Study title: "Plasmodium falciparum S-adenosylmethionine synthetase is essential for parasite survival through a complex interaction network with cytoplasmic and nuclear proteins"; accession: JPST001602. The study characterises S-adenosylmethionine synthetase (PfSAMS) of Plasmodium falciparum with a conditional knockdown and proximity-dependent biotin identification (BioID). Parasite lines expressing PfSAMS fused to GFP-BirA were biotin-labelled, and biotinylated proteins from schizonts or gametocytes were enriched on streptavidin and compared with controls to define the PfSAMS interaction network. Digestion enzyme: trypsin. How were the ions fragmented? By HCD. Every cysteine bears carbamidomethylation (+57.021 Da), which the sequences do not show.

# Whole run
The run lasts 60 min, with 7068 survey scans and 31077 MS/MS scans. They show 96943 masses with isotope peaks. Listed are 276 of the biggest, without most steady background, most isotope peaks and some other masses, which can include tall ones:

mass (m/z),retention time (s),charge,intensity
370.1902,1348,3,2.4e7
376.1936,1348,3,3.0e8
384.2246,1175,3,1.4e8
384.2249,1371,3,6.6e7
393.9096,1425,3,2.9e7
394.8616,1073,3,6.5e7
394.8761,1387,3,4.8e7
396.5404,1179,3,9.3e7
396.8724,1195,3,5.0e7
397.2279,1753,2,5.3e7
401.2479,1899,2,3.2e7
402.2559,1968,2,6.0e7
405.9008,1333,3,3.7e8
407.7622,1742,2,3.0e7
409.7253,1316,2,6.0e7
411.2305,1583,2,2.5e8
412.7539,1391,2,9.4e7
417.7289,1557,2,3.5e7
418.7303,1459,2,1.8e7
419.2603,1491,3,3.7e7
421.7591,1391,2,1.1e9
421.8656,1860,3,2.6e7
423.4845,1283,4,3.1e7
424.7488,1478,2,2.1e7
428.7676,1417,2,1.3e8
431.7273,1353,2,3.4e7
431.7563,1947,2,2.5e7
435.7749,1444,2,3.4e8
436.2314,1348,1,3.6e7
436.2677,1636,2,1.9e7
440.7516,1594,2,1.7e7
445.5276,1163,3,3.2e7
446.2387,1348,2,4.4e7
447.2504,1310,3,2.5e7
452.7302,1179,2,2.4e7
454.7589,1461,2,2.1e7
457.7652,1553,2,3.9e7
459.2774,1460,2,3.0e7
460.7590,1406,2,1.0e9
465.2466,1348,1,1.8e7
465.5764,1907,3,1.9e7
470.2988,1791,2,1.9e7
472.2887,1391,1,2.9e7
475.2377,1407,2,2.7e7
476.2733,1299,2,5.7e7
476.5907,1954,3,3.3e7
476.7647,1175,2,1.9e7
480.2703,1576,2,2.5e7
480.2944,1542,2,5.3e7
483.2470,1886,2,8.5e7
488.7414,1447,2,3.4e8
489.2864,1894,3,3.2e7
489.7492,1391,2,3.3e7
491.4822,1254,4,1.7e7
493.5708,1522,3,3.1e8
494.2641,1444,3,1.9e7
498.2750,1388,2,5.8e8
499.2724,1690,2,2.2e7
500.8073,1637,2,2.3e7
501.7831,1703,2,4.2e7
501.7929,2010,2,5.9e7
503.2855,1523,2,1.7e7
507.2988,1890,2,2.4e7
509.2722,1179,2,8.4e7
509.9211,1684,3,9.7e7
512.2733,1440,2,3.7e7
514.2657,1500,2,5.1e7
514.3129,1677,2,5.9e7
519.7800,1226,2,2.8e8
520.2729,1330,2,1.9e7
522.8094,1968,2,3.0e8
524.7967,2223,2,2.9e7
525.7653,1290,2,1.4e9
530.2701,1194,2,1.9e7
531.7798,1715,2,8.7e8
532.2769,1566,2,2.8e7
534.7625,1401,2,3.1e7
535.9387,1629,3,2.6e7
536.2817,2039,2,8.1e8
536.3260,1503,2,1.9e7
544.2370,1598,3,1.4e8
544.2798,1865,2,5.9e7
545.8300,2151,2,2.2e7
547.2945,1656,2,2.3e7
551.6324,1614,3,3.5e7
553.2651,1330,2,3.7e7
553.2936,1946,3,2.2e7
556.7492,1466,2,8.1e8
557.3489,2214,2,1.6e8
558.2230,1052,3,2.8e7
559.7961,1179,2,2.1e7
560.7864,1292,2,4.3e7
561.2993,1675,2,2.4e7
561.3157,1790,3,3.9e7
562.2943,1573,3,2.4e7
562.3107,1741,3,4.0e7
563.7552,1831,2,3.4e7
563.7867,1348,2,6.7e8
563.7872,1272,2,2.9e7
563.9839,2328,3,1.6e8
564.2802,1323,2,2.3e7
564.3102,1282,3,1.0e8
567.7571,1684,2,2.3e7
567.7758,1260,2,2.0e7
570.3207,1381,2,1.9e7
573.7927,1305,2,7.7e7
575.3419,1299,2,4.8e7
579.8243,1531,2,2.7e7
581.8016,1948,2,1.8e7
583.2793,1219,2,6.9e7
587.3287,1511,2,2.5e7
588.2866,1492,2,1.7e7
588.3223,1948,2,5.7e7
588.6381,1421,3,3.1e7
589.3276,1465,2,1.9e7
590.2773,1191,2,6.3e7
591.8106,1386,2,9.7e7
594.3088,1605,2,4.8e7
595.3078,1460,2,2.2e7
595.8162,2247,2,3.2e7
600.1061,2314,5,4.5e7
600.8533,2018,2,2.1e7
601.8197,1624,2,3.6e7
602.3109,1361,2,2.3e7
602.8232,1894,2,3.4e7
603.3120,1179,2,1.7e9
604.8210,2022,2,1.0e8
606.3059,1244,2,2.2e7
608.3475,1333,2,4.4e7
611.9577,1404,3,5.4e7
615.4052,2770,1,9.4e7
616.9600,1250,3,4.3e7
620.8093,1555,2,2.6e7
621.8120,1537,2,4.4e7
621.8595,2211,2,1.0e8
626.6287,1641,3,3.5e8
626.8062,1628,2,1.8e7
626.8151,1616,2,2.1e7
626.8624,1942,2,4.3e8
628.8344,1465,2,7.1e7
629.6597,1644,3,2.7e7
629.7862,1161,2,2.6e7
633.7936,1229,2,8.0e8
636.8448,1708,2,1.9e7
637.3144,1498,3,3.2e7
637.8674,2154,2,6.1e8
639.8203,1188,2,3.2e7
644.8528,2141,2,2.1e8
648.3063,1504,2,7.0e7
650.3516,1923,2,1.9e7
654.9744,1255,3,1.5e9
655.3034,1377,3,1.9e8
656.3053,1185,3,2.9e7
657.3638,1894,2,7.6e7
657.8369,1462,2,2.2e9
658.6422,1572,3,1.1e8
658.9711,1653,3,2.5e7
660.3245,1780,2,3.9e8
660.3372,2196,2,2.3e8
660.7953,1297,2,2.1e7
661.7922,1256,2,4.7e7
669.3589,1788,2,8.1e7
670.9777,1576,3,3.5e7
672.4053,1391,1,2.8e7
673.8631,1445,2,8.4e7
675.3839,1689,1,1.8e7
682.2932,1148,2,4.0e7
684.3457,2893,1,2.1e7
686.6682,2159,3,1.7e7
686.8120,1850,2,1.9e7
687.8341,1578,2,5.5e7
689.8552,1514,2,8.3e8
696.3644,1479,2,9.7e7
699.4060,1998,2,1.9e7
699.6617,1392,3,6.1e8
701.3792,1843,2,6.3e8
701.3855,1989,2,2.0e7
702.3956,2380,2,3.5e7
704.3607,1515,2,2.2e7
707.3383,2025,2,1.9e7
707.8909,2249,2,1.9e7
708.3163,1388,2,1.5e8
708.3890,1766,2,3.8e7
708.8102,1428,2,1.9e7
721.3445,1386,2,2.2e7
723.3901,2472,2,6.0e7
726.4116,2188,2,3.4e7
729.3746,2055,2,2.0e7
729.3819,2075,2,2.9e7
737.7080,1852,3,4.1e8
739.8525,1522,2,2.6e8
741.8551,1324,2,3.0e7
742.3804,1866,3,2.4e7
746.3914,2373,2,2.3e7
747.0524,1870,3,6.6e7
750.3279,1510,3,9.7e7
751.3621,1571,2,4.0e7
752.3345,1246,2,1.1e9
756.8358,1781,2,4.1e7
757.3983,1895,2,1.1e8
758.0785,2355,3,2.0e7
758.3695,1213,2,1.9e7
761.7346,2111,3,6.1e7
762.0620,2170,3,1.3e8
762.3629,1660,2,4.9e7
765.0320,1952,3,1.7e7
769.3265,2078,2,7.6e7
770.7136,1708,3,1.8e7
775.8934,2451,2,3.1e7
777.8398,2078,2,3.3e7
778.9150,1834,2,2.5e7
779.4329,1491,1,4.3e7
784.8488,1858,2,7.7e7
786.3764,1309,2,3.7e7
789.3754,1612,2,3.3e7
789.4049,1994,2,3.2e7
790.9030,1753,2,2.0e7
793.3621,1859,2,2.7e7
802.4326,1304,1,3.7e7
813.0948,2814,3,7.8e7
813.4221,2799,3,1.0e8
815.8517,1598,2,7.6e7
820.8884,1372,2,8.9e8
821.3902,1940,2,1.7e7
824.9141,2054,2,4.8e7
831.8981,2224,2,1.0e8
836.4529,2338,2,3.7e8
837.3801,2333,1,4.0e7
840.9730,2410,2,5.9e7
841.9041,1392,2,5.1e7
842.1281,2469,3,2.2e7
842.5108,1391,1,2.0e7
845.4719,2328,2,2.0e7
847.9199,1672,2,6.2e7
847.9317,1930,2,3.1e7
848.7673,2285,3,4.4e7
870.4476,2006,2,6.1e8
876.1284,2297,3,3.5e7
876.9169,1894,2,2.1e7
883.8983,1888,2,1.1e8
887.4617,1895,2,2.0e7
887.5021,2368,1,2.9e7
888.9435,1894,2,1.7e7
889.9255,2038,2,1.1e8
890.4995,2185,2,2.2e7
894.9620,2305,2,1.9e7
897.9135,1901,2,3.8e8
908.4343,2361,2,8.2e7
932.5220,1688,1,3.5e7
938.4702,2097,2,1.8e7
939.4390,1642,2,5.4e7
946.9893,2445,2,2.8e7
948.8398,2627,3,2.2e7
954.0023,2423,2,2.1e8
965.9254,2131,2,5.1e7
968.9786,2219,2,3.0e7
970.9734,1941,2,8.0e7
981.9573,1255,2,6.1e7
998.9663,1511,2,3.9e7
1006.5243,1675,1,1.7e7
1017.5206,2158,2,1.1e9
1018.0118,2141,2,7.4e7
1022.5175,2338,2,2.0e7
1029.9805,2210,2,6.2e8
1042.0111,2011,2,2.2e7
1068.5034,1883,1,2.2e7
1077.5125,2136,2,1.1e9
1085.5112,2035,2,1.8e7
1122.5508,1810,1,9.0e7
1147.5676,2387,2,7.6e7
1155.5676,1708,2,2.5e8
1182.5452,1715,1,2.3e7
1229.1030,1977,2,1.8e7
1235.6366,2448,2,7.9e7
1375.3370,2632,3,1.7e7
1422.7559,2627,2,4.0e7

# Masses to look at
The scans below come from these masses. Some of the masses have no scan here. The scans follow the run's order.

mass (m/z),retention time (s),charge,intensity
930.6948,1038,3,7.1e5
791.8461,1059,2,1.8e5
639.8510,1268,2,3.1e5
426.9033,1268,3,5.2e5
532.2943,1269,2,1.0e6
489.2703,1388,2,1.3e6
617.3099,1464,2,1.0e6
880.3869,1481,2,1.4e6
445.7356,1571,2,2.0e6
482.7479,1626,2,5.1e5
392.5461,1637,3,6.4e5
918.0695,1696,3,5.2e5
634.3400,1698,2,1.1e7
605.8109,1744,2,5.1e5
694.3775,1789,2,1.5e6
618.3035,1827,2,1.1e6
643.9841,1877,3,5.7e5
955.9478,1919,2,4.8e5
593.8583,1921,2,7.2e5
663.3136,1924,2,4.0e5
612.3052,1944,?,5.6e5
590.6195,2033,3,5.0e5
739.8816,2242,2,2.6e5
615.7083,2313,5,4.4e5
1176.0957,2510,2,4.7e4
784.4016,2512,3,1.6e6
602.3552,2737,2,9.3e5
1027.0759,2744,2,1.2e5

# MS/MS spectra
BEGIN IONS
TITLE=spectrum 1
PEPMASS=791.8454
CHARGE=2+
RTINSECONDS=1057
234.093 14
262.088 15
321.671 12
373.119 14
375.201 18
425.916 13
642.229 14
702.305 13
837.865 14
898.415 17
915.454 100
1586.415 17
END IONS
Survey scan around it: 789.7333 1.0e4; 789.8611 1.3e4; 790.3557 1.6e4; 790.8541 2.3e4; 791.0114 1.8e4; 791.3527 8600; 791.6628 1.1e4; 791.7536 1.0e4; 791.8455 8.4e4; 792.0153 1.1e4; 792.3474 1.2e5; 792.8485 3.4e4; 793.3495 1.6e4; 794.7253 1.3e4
Interpreted peaks: 375.201: y3 | 915.454: y8 | 262.088: b2 | 898.415: y8-NH3 | 373.119: b3-H2O | 234.093: a2
Top hit: CTENYPDTNINNK
Confidence in the match: probable, 90%
Not ruled out: none found

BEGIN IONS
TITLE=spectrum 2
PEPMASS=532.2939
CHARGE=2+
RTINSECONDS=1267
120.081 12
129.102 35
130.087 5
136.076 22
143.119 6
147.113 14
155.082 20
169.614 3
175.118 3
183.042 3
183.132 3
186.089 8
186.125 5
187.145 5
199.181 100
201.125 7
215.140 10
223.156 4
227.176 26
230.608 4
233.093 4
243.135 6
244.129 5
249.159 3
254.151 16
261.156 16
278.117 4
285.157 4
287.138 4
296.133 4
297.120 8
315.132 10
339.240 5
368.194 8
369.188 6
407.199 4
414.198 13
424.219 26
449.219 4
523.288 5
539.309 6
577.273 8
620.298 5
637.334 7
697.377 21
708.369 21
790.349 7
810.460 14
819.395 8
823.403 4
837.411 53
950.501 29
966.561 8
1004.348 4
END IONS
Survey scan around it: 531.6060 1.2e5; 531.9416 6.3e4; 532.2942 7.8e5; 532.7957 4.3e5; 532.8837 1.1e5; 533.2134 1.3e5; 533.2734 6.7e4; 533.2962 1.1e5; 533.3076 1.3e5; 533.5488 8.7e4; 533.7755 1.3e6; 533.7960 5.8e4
Interpreted peaks: 147.113: y1 | 261.156: y2 | 424.219: y3 | 523.288: y4 | 637.334: y5 | 708.369: y6 | 837.411: y7 | 950.501: y8 | 227.176: b2 | 129.102: y1-H2O | 130.087: y1-NH3 | 244.129: y2-NH3 | 819.395: y7-H2O | 199.181: a2 | 186.089: internal AN | 215.140: internal LE-CO | 243.135: internal LE | 285.157: internal ANV | 297.120: internal EAN-H2O | 315.132: internal EAN | 414.198: internal EANV | 136.076: imm. Y
Top hit: ILEANVYNK
Confidence in the match: confident, 99%
Not ruled out: none found

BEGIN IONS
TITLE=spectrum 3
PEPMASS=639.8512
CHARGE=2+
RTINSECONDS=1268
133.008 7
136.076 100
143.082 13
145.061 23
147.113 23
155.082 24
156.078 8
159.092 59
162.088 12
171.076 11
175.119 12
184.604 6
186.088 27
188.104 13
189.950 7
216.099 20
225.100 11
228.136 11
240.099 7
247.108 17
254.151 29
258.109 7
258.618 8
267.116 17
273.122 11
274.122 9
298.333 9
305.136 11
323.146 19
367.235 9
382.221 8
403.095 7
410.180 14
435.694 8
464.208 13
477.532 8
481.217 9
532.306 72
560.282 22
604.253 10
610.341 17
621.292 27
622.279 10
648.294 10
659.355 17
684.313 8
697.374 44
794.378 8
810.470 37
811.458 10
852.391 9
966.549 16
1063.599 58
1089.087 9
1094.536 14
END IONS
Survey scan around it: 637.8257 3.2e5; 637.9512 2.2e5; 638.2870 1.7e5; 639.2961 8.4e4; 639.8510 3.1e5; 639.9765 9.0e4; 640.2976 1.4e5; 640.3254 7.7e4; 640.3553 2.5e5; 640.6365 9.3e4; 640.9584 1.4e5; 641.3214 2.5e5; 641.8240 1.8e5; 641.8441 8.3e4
Interpreted peaks: 175.119: y1 | 610.341: y5 | 697.374: y6 | 810.470: y7 | 966.549: y9 | 1063.599: y10 | 532.306: y10++ | 216.099: b2 | 188.104: a2 | 254.151: internal PGV | 367.235: internal PGVL
Top hit: NTPGVLSAHINR
Confidence in the match: confident, 99%
Not ruled out: none found

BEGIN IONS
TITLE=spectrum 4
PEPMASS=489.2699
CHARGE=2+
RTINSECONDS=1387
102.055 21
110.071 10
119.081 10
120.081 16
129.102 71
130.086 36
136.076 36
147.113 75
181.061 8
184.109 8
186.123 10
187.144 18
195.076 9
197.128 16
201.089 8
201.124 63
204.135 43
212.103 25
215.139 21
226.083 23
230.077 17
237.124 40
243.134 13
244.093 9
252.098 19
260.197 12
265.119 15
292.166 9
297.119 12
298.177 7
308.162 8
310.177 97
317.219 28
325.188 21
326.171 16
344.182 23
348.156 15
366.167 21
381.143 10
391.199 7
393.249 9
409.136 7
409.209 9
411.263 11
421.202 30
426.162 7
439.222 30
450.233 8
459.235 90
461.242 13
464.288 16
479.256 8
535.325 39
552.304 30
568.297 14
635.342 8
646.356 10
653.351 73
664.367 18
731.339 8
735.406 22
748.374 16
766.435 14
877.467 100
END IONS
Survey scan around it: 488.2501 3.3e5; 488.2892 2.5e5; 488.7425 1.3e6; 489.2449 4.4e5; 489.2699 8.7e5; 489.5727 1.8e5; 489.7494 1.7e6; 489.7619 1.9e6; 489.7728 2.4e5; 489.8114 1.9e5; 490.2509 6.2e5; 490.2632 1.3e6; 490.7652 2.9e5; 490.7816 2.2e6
Interpreted peaks: 147.113: y1 | 310.177: y2 | 439.222: y3 | 635.342: y5 | 129.102: y1-H2O | 130.086: y1-NH3 | 292.166: y2-H2O | 421.202: y3-H2O | 212.103: b2-H2O | 325.188: b3-H2O | 326.171: b3-NH3 | 411.263: internal TLVP | 102.055: imm. E | 136.076: imm. Y
Top hit: QTLVPEYK
Confidence in the match: probable, 95%
Not ruled out: none found
Further peaks fit a co-eluting peptide: ENAEAFLGK (2+, m/z 489.75): 204.135: y2 | 244.093: b2 | 317.219: y3 | 464.288: y4 | 535.325: y5 | 664.367: y6 | 735.406: y7

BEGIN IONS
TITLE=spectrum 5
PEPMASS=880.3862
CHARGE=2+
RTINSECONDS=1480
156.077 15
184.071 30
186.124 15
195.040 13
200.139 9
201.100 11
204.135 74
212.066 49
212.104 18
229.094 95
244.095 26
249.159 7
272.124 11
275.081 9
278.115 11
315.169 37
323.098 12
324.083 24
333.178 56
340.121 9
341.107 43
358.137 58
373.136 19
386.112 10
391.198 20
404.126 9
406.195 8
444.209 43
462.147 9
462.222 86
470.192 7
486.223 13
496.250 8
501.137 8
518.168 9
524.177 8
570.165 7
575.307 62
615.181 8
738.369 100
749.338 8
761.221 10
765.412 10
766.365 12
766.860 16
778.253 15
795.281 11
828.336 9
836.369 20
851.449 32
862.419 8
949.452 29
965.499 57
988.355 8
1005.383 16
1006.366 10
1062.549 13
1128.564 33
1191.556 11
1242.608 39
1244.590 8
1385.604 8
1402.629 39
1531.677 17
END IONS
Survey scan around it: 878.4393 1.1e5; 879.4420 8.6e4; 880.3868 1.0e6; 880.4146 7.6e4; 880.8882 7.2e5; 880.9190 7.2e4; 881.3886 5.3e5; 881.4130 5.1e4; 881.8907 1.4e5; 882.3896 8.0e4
Interpreted peaks: 204.135: y2 | 333.178: y3 | 462.222: y4 | 575.307: y5 | 738.369: y6 | 851.449: y7 | 965.499: y8 | 1128.564: y9 | 1242.608: y10 | 1402.629: y11 | 1531.677: y12 | 229.094: b2 | 358.137: b3 | 518.168: b4 | 795.281: b6 | 186.124: y2-H2O | 315.169: y3-H2O | 444.209: y4-H2O | 1385.604: y11-NH3 | 212.066: b2-NH3 | 340.121: b3-H2O | 341.107: b3-NH3 | 501.137: b4-NH3 | 615.181: b5-NH3 | 778.253: b6-NH3 | 1005.383: b8-NH3 | 201.100: a2 | 244.095: internal NE | 275.081: internal CN | 278.115: internal NY | 386.112: internal NEC-H2O | 391.198: internal YNI | 404.126: internal NEC | 406.195: internal YIE
Top hit: NNECNYNIYIEEGK
Confidence in the match: confident, 99%
Not ruled out: none found

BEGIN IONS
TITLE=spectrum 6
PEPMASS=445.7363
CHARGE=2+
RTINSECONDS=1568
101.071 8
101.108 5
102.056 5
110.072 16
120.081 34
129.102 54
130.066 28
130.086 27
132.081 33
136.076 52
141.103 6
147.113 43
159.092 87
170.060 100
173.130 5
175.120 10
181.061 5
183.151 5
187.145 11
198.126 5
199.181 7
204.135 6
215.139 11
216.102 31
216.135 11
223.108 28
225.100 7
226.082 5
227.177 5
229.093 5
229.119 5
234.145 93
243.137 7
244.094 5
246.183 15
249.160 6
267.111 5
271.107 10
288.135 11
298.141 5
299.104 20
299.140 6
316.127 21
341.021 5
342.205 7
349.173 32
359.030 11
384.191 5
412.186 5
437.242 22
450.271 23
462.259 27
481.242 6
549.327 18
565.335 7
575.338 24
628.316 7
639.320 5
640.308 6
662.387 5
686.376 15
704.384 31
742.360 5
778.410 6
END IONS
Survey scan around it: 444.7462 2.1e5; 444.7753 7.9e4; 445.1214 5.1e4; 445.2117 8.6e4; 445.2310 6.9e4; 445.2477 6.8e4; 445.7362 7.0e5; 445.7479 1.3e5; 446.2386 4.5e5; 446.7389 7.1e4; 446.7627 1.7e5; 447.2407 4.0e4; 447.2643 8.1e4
Interpreted peaks: 147.113: y1 | 234.145: y2 | 349.173: y3 | 462.259: y4 | 575.338: y5 | 704.384: y6 | 316.127: b2 | 129.102: y1-H2O | 130.086: y1-NH3 | 216.135: y2-H2O | 686.376: y6-H2O | 639.320: b5-H2O | 288.135: a2 | 342.205: internal IID | 101.108: imm. K | 102.056: imm. E | 159.092: imm. W
Top hit: WEIIDSK
Confidence in the match: confident, 99%
Not ruled out: none found

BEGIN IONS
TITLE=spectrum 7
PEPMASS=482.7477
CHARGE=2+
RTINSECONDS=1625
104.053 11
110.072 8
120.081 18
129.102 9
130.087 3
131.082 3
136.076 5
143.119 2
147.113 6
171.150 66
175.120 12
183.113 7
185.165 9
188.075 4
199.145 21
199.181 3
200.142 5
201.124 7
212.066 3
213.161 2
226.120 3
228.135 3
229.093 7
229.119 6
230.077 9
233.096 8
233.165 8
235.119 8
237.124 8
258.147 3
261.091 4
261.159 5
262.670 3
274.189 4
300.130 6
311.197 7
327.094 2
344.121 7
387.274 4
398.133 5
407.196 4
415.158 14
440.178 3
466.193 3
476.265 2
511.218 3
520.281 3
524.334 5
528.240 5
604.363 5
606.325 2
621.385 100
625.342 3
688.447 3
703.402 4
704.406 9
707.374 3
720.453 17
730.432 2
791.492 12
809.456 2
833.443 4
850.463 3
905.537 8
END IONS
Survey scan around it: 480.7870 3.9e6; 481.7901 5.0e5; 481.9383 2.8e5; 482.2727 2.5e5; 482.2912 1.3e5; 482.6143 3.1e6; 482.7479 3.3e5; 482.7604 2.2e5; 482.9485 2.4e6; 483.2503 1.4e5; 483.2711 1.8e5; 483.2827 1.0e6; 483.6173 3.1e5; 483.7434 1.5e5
Interpreted peaks: 147.113: y1 | 407.196: y3 | 520.281: y4 | 704.406: y6 | 833.443: y7 | 261.091: b2 | 129.102: y1-H2O | 130.087: y1-NH3 | 258.147: y2-H2O | 233.096: a2 | 104.053: imm. M
Top hit: MEALLMEK
Confidence in the match: probable, 90%
Not ruled out: none found
Further peaks fit a co-eluting peptide: VVIDNNAVPHLVR (3+, m/z 482.61): 175.120: y1 | 199.145: b2 | 274.189: y2 | 387.274: y3 | 524.334: y4 | 621.385: y5 | 720.453: y6 | 791.492: y7 | 905.537: y8

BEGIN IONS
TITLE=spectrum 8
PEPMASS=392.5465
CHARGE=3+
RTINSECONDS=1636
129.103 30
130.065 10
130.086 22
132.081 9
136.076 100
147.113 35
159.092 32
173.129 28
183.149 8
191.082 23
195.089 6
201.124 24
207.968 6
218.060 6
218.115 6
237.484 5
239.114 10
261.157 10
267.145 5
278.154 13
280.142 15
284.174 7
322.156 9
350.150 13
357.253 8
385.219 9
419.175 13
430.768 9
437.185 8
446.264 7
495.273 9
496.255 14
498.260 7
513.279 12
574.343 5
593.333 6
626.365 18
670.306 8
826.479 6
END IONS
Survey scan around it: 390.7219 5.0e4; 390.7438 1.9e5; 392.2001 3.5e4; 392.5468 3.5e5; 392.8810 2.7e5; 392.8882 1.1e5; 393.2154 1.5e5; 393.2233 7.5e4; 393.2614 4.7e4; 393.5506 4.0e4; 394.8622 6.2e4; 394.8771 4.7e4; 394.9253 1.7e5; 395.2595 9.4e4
Interpreted peaks: 147.113: y1 | 284.174: y2 | 385.219: y3 | 513.279: y4 | 626.365: y5 | 826.479: y7 | 350.150: b2 | 437.185: b3 | 129.103: y1-H2O | 130.086: y1-NH3 | 267.145: y2-NH3 | 495.273: y4-H2O | 496.255: y4-NH3 | 419.175: b3-H2O | 322.156: a2 | 173.129: internal SL-CO | 201.124: internal SL | 239.114: internal TH | 136.076: imm. Y | 159.092: imm. W
Top hit: YWSLIQTHK
Confidence in the match: confident, 99%
Not ruled out: none found

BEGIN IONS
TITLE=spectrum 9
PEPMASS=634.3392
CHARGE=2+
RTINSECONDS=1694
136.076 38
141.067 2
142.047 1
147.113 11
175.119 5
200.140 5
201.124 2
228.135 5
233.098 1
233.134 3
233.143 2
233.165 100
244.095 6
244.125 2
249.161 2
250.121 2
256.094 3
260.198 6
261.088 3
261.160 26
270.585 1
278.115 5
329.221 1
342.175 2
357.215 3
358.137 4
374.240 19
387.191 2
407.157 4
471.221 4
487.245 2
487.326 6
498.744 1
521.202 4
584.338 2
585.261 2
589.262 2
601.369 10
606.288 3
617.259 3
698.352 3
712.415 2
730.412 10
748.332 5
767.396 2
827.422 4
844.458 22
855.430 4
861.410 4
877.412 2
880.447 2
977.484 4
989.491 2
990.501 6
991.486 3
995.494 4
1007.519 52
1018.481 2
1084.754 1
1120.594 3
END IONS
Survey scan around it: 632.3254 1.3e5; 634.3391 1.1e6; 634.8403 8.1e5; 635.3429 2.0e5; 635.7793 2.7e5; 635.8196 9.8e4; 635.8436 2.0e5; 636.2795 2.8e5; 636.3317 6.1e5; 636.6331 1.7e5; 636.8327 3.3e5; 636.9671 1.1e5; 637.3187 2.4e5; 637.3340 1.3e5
Interpreted peaks: 147.113: y1 | 260.198: y2 | 374.240: y3 | 487.326: y4 | 601.369: y5 | 730.412: y6 | 844.458: y7 | 1007.519: y8 | 1120.594: y9 | 261.160: b2 | 357.215: y3-NH3 | 584.338: y5-NH3 | 827.422: y7-NH3 | 990.501: y8-NH3 | 877.412: b7-NH3 | 233.165: a2 | 200.140: internal NI-CO | 228.135: internal NI | 244.095: internal NE | 250.121: internal YN-CO | 278.115: internal YN | 358.137: internal NEN | 407.157: internal YNE | 471.221: internal NENI | 521.202: internal YNEN | 136.076: imm. Y
Top hit: FIYNENINIK
Confidence in the match: confident, 99%
Not ruled out: none found

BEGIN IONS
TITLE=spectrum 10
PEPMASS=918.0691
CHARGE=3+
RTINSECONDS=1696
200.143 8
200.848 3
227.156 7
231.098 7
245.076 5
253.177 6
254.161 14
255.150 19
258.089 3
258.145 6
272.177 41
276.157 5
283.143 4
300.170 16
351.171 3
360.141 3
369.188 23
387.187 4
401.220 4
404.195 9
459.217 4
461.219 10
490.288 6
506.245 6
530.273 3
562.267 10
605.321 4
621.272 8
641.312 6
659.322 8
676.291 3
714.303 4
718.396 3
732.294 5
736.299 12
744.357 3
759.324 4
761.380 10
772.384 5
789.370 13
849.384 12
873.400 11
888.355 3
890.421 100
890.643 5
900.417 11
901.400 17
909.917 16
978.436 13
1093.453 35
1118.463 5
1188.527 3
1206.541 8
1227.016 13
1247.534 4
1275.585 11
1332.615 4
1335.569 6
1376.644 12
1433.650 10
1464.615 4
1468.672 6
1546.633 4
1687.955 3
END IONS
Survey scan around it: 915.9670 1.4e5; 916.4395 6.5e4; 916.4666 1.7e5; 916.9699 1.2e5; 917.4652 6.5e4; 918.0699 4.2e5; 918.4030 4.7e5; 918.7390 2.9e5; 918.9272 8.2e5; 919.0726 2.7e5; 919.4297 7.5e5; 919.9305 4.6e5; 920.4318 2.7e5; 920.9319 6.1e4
Interpreted peaks: 276.157: y2 | 506.245: y4 | 621.272: y5 | 736.299: y6 | 849.384: y7 | 978.436: y8 | 1093.453: y9 | 1206.541: y10 | 1335.569: y11 | 1464.615: y12 | 1227.016: y20++ | 300.170: b2 | 401.220: b3 | 1546.633: b12 | 258.145: y2-H2O | 387.187: y3-H2O | 360.141: y6-NH3++ | 1188.527: y10-H2O | 272.177: a2
Top hit: WLTEEEKDQEEEIDELDDTEEK
Confidence in the match: confident, 99%
Not ruled out: none found

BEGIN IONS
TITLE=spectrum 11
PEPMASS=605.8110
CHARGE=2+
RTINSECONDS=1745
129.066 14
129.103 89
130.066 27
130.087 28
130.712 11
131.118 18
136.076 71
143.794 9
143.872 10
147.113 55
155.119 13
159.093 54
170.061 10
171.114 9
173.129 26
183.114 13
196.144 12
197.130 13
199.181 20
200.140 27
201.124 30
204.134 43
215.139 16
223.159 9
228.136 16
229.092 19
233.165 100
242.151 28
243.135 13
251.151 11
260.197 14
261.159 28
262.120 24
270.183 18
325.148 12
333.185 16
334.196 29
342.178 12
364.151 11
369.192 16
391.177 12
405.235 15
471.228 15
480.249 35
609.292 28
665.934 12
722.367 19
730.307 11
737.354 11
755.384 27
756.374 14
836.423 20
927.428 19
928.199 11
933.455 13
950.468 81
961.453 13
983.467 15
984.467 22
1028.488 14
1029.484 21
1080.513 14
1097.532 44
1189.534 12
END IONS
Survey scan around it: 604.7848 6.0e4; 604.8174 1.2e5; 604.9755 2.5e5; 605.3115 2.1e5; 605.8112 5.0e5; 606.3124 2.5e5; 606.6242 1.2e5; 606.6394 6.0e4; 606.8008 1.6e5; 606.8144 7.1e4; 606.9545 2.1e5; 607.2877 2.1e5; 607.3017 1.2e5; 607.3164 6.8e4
Interpreted peaks: 147.113: y1 | 204.134: y2 | 333.185: y3 | 480.249: y4 | 609.292: y5 | 722.367: y6 | 836.423: y7 | 950.468: y8 | 1097.532: y9 | 261.159: b2 | 129.103: y1-H2O | 130.087: y1-NH3 | 933.455: y8-NH3 | 1080.513: y9-NH3 | 471.228: b4-H2O | 233.165: a2 | 342.178: internal NNL
Top hit: IFNNLEFEGK
Confidence in the match: confident, 99%
Not ruled out: none found

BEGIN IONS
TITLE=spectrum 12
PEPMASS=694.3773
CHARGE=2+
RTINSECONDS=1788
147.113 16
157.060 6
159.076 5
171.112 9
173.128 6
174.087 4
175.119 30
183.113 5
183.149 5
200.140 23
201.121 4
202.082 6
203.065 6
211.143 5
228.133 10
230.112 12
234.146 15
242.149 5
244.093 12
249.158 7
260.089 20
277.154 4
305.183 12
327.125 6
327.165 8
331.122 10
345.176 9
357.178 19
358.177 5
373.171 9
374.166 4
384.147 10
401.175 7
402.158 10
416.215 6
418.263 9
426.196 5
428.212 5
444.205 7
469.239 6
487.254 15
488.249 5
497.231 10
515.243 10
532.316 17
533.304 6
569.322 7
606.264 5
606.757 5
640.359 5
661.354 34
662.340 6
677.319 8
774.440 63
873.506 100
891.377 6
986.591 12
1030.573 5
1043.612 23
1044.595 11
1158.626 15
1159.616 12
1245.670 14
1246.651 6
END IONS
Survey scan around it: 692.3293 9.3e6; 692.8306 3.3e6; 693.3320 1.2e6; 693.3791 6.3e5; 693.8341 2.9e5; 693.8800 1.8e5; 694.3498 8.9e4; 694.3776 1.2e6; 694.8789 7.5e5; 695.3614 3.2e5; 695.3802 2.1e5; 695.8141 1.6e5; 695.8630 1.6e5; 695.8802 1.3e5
Interpreted peaks: 147.113: y1 | 234.146: y2 | 305.183: y3 | 418.263: y4 | 532.316: y5 | 661.354: y6 | 774.440: y7 | 873.506: y8 | 986.591: y9 | 1043.612: y10 | 1158.626: y11 | 1245.670: y12 | 230.112: b3 | 402.158: b5 | 515.243: b6 | 327.125: b4-H2O | 384.147: b5-H2O | 497.231: b6-H2O | 374.166: a5 | 487.254: a6 | 159.076: internal AS | 171.112: internal GI | 200.140: internal NL-CO | 203.065: internal SD | 228.133: internal NL | 244.093: internal EN | 260.089: internal SDG | 357.178: internal LEN | 373.171: internal SDGI | 428.212: internal ENLA
Top hit: AASDGIVLENLASK
Confidence in the match: confident, 99%
Not ruled out: none found

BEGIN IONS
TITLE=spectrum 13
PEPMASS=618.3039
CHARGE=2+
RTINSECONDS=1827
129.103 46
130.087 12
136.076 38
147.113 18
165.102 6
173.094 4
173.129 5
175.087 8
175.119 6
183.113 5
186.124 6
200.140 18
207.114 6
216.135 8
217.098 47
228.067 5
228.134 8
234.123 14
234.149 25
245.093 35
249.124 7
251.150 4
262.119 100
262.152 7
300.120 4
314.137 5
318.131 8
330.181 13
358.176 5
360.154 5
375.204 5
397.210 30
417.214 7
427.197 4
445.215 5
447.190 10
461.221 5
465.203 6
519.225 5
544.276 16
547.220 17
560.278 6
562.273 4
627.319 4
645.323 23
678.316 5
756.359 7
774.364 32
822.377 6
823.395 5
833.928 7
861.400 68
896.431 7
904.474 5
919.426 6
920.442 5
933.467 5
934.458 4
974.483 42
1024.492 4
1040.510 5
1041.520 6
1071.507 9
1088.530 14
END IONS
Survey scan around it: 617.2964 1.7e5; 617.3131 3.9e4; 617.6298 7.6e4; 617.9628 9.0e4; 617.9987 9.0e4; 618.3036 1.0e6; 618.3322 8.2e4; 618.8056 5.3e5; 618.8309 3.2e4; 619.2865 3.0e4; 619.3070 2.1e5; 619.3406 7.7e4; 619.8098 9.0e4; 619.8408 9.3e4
Interpreted peaks: 147.113: y1 | 234.149: y2 | 397.210: y3 | 544.276: y4 | 645.323: y5 | 774.364: y6 | 861.400: y7 | 974.483: y8 | 1088.530: y9 | 262.119: b2 | 375.204: b3 | 129.103: y1-H2O | 130.087: y1-NH3 | 216.135: y2-H2O | 627.319: y5-H2O | 756.359: y6-H2O | 1071.507: y9-NH3 | 245.093: b2-NH3 | 358.176: b3-NH3 | 445.215: b4-NH3 | 822.377: b7-NH3 | 234.123: a2 | 200.140: internal NL-CO | 228.134: internal NL | 249.124: internal TF | 300.120: internal SET-H2O | 318.131: internal SET | 136.076: imm. Y
Top hit: FNLSETFYSK
Confidence in the match: confident, 99%
Not ruled out: none found

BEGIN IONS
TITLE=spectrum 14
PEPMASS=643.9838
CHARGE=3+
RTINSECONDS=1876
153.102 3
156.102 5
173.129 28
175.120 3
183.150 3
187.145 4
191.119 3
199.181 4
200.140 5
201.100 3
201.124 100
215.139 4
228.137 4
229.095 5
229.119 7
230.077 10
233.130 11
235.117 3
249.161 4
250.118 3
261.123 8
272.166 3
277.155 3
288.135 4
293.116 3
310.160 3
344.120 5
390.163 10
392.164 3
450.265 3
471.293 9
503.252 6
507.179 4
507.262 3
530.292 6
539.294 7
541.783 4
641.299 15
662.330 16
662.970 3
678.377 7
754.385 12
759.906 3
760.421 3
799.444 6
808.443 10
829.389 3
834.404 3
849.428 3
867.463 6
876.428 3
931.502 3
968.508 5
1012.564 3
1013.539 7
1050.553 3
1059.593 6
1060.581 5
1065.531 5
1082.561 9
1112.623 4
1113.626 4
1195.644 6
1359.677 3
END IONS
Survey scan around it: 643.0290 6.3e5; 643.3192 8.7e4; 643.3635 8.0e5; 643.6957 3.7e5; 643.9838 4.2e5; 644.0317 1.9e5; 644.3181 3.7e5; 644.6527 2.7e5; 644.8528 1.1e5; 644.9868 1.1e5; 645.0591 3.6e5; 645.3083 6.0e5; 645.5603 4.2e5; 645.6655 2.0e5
Interpreted peaks: 641.299: y5 | 754.385: y6 | 867.463: y7 | 968.508: y8 | 1082.561: y9 | 541.783: y9++ | 1195.644: y10 | 229.119: b2 | 1065.531: y9-NH3 | 201.124: a2 | 344.120: internal DNN
Top hit: DIDNNYINTIIHNNEK
Confidence in the match: probable, 90%
Not ruled out: none found

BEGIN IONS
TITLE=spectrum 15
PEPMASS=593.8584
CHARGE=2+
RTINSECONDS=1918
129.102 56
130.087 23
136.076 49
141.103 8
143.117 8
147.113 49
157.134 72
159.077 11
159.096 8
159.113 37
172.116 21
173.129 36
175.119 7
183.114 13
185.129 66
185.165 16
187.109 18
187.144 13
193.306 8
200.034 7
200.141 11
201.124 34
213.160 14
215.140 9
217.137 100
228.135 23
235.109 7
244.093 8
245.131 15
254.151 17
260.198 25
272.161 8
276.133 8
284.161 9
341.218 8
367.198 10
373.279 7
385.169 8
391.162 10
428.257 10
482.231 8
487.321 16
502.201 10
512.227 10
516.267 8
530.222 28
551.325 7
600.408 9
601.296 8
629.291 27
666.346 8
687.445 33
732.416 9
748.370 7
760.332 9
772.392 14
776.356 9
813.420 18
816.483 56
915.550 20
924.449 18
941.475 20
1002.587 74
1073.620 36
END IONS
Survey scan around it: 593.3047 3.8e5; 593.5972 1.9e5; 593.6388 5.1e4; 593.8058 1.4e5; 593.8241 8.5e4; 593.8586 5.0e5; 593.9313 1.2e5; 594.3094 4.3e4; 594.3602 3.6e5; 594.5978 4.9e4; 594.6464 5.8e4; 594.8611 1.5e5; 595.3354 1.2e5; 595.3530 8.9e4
Interpreted peaks: 147.113: y1 | 260.198: y2 | 373.279: y3 | 487.321: y4 | 600.408: y5 | 687.445: y6 | 816.483: y7 | 915.550: y8 | 1002.587: y9 | 1073.620: y10 | 185.129: b2 | 272.161: b3 | 129.102: y1-H2O | 130.087: y1-NH3 | 254.151: b3-H2O | 157.134: a2 | 341.218: internal INI
Top hit: IASVESINILK
Confidence in the match: confident, 99%
Not ruled out: none found

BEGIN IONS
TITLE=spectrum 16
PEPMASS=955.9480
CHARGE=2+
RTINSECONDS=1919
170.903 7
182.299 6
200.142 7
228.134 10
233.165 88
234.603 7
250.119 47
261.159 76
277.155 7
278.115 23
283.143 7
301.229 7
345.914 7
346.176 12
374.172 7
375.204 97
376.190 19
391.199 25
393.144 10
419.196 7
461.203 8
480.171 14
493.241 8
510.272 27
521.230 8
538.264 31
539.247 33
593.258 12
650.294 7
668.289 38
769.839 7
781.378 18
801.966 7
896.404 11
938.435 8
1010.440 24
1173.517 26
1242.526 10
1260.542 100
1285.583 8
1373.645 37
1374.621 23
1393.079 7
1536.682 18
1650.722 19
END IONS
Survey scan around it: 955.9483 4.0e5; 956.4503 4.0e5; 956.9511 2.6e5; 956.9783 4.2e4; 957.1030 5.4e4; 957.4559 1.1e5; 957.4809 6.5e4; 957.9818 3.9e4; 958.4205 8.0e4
Interpreted peaks: 376.190: y3 | 539.247: y4 | 668.289: y5 | 781.378: y6 | 896.404: y7 | 1010.440: y8 | 1173.517: y9 | 1260.542: y10 | 1373.645: y11 | 1536.682: y12 | 261.159: b2 | 375.204: b3 | 538.264: b4 | 1650.722: b13 | 1242.526: y10-H2O | 521.230: b4-NH3 | 233.165: a2 | 510.272: a4 | 200.142: internal IN-CO | 228.134: internal IN | 250.119: internal NY-CO | 277.155: internal YI | 278.115: internal NY | 391.199: internal INY | 393.144: internal YND | 480.171: internal SYND
Top hit: FINYISYNDIEYDNK
Confidence in the match: confident, 99%
Not ruled out: none found

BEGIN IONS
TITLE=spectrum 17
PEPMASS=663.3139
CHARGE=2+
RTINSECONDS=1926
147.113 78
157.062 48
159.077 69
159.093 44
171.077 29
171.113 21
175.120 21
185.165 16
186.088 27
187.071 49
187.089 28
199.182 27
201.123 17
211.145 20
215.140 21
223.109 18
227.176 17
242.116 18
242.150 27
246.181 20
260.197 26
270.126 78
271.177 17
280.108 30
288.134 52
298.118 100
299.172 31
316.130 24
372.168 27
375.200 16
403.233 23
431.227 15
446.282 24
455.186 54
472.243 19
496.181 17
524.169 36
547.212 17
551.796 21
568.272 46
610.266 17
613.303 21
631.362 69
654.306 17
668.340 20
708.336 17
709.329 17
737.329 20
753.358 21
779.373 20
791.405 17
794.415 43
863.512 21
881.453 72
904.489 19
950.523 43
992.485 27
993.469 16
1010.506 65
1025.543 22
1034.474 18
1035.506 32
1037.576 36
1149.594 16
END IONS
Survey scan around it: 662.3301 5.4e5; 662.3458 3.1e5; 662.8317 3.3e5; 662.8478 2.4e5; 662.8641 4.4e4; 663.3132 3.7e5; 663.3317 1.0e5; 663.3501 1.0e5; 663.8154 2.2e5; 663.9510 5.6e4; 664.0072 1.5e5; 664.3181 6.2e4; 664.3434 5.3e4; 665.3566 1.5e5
Interpreted peaks: 147.113: y1 | 260.197: y2 | 446.282: y3 | 631.362: y5 | 794.415: y6 | 881.453: y7 | 1010.506: y8 | 316.130: b2 | 992.485: y8-H2O | 993.469: y8-NH3 | 298.118: b2-H2O | 288.134: a2 | 654.306: p-H2O++ | 372.168: internal GQW | 159.093: imm. W
Top hit: EWESYGQWLK
Confidence in the match: confident, 99%
Not ruled out: none found

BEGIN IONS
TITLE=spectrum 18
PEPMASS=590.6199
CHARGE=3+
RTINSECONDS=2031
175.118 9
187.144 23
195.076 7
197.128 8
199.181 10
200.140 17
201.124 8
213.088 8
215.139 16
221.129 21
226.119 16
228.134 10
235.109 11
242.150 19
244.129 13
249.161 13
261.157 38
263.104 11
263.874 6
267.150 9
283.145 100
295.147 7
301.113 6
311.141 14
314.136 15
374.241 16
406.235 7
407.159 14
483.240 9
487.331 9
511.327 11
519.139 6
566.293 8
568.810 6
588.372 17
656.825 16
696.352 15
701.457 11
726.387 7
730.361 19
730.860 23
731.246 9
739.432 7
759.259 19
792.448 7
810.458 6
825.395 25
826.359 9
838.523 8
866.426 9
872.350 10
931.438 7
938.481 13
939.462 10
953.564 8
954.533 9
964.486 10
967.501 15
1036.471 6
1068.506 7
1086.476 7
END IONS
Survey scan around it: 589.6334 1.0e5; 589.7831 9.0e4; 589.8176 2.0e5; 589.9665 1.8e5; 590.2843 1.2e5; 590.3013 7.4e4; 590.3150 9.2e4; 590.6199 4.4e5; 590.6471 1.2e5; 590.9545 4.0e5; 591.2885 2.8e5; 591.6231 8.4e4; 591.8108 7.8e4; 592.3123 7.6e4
Interpreted peaks: 261.157: y2 | 374.241: y3 | 487.331: y4 | 588.372: y5 | 701.457: y6 | 838.523: y7 | 656.825: y11++ | 730.361: y12++ | 311.141: b2 | 244.129: y2-NH3 | 283.145: a2 | 730.860: y12++ isotope
Top hit: YFFDEDDHITLLNK
Confidence in the match: confident, 99%
Not ruled out: none found

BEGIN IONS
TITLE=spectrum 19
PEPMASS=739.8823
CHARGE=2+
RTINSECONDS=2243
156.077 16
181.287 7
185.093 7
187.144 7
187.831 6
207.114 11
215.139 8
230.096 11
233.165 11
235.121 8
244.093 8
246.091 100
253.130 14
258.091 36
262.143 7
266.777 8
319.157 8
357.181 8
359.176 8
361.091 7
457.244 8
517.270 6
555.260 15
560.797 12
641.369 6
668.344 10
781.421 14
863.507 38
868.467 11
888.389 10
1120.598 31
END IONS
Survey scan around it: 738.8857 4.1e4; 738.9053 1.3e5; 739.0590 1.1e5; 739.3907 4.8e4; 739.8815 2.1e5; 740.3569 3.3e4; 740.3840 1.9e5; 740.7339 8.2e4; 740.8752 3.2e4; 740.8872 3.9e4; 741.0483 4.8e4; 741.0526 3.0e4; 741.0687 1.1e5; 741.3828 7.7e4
Interpreted peaks: 156.077: y1 | 253.130: y2 | 863.507: y8 | 560.797: y10++ | 246.091: b2 | 359.176: b3 | 235.121: y2-H2O | 185.093: internal PS | 230.096: internal PC-CO | 258.091: internal PC | 555.260: internal PCPSL | 668.344: internal PCPSLI
Top hit: MNIPCPSLILSPH
Confidence in the match: probable, 90%
Not ruled out: none found

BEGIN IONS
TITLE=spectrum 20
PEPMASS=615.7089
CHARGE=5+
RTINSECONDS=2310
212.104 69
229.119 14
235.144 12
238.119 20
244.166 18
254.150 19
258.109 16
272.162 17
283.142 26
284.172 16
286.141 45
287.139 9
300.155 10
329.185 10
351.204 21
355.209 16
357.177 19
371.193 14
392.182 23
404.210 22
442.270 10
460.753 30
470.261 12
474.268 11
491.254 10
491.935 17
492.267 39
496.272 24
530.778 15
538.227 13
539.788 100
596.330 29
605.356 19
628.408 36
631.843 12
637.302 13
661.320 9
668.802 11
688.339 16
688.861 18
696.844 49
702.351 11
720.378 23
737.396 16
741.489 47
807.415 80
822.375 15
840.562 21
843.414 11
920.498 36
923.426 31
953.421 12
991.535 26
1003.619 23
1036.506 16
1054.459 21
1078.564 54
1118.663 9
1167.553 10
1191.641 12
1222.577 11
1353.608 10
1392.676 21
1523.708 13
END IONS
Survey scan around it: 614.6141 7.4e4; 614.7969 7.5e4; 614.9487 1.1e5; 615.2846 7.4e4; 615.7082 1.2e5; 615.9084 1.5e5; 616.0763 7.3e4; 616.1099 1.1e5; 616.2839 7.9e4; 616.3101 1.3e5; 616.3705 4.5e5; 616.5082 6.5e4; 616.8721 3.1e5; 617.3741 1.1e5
Interpreted peaks: none
Top hit: no confident match

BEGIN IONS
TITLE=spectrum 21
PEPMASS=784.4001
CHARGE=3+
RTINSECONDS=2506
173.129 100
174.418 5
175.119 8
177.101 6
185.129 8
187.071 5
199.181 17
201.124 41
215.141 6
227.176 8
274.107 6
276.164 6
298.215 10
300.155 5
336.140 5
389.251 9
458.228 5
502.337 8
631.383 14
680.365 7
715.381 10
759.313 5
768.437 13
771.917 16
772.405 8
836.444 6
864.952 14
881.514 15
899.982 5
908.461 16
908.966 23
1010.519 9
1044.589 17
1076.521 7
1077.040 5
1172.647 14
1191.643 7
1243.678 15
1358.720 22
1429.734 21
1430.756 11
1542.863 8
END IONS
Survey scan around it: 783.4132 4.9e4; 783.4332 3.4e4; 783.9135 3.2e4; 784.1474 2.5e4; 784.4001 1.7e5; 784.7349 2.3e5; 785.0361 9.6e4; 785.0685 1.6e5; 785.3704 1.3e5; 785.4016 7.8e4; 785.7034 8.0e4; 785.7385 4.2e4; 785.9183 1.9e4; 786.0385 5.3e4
Interpreted peaks: 175.119: y1 | 276.164: y2 | 389.251: y3 | 502.337: y4 | 631.383: y5 | 768.437: y6 | 881.514: y7 | 1044.589: y8 | 1172.647: y9 | 1243.678: y10 | 1358.720: y11 | 1429.734: y12 | 715.381: y12++ | 771.917: y13++ | 836.444: y14++ | 864.952: y15++ | 908.461: y16++ | 1010.519: y18++ | 201.124: b2 | 173.129: a2 | 185.129: internal LA | 187.071: internal GE | 199.181: internal LL-CO | 215.141: internal LT | 227.176: internal LL | 300.155: internal GEL | 336.140: internal MGF | 908.966: y16++ isotope
Top hit: TVMGFSGELADAQYLHELLTR
Confidence in the match: confident, 99%
Not ruled out: none found

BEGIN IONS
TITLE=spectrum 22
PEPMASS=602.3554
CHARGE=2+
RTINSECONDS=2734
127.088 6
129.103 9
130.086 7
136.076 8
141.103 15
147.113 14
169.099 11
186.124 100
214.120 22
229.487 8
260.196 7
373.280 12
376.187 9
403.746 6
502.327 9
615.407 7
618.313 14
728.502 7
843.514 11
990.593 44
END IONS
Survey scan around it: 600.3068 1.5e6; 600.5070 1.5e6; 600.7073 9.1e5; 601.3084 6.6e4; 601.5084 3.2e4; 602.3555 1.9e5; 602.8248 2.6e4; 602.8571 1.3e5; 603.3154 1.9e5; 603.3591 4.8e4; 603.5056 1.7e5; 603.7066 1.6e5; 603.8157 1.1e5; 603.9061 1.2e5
Interpreted peaks: 147.113: y1 | 260.196: y2 | 373.280: y3 | 502.327: y4 | 615.407: y5 | 728.502: y6 | 843.514: y7 | 990.593: y8 | 214.120: b2 | 129.103: y1-H2O | 130.086: y1-NH3 | 186.124: a2 | 376.187: internal FDL
Top hit: NVFDLIEIIK
Confidence in the match: confident, 99%
Not ruled out: none found

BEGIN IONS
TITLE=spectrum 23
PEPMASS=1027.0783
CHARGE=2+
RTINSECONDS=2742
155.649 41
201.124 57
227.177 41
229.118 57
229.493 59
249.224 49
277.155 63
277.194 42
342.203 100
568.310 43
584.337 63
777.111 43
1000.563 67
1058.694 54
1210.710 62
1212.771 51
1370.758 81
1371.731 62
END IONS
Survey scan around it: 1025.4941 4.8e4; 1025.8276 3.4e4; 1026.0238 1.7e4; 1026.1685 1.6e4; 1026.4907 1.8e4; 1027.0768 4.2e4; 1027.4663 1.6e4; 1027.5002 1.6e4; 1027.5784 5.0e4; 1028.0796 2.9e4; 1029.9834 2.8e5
Interpreted peaks: 1000.563: y9 | 1210.710: y11 | 1370.758: y12 | 229.118: b2 | 342.203: b3 | 584.337: b5 | 201.124: a2 | 227.177: internal IL
Top hit: DILLEVCPISNVLLNNVK
Confidence in the match: probable, 90%
Not ruled out: none found

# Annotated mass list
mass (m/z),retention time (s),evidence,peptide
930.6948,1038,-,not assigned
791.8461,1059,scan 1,CTENYPDTNINNK
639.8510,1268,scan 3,NTPGVLSAHINR
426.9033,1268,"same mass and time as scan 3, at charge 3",NTPGVLSAHINR
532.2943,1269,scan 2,ILEANVYNK
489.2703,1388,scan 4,QTLVPEYK
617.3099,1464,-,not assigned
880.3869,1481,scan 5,NNECNYNIYIEEGK
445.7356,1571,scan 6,WEIIDSK
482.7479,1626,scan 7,MEALLMEK
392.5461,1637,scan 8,YWSLIQTHK
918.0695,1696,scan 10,WLTEEEKDQEEEIDELDDTEEK
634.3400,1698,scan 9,FIYNENINIK
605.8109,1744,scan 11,IFNNLEFEGK
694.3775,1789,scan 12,AASDGIVLENLASK
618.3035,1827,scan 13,FNLSETFYSK
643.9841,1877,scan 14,DIDNNYINTIIHNNEK
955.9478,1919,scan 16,FINYISYNDIEYDNK
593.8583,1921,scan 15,IASVESINILK
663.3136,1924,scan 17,EWESYGQWLK
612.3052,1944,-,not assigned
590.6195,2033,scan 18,YFFDEDDHITLLNK
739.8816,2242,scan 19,MNIPCPSLILSPH
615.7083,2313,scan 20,not assigned
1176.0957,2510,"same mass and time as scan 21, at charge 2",TVMGFSGELADAQYLHELLTR
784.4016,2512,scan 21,TVMGFSGELADAQYLHELLTR
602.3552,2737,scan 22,NVFDLIEIIK
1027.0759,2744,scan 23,DILLEVCPISNVLLNNVK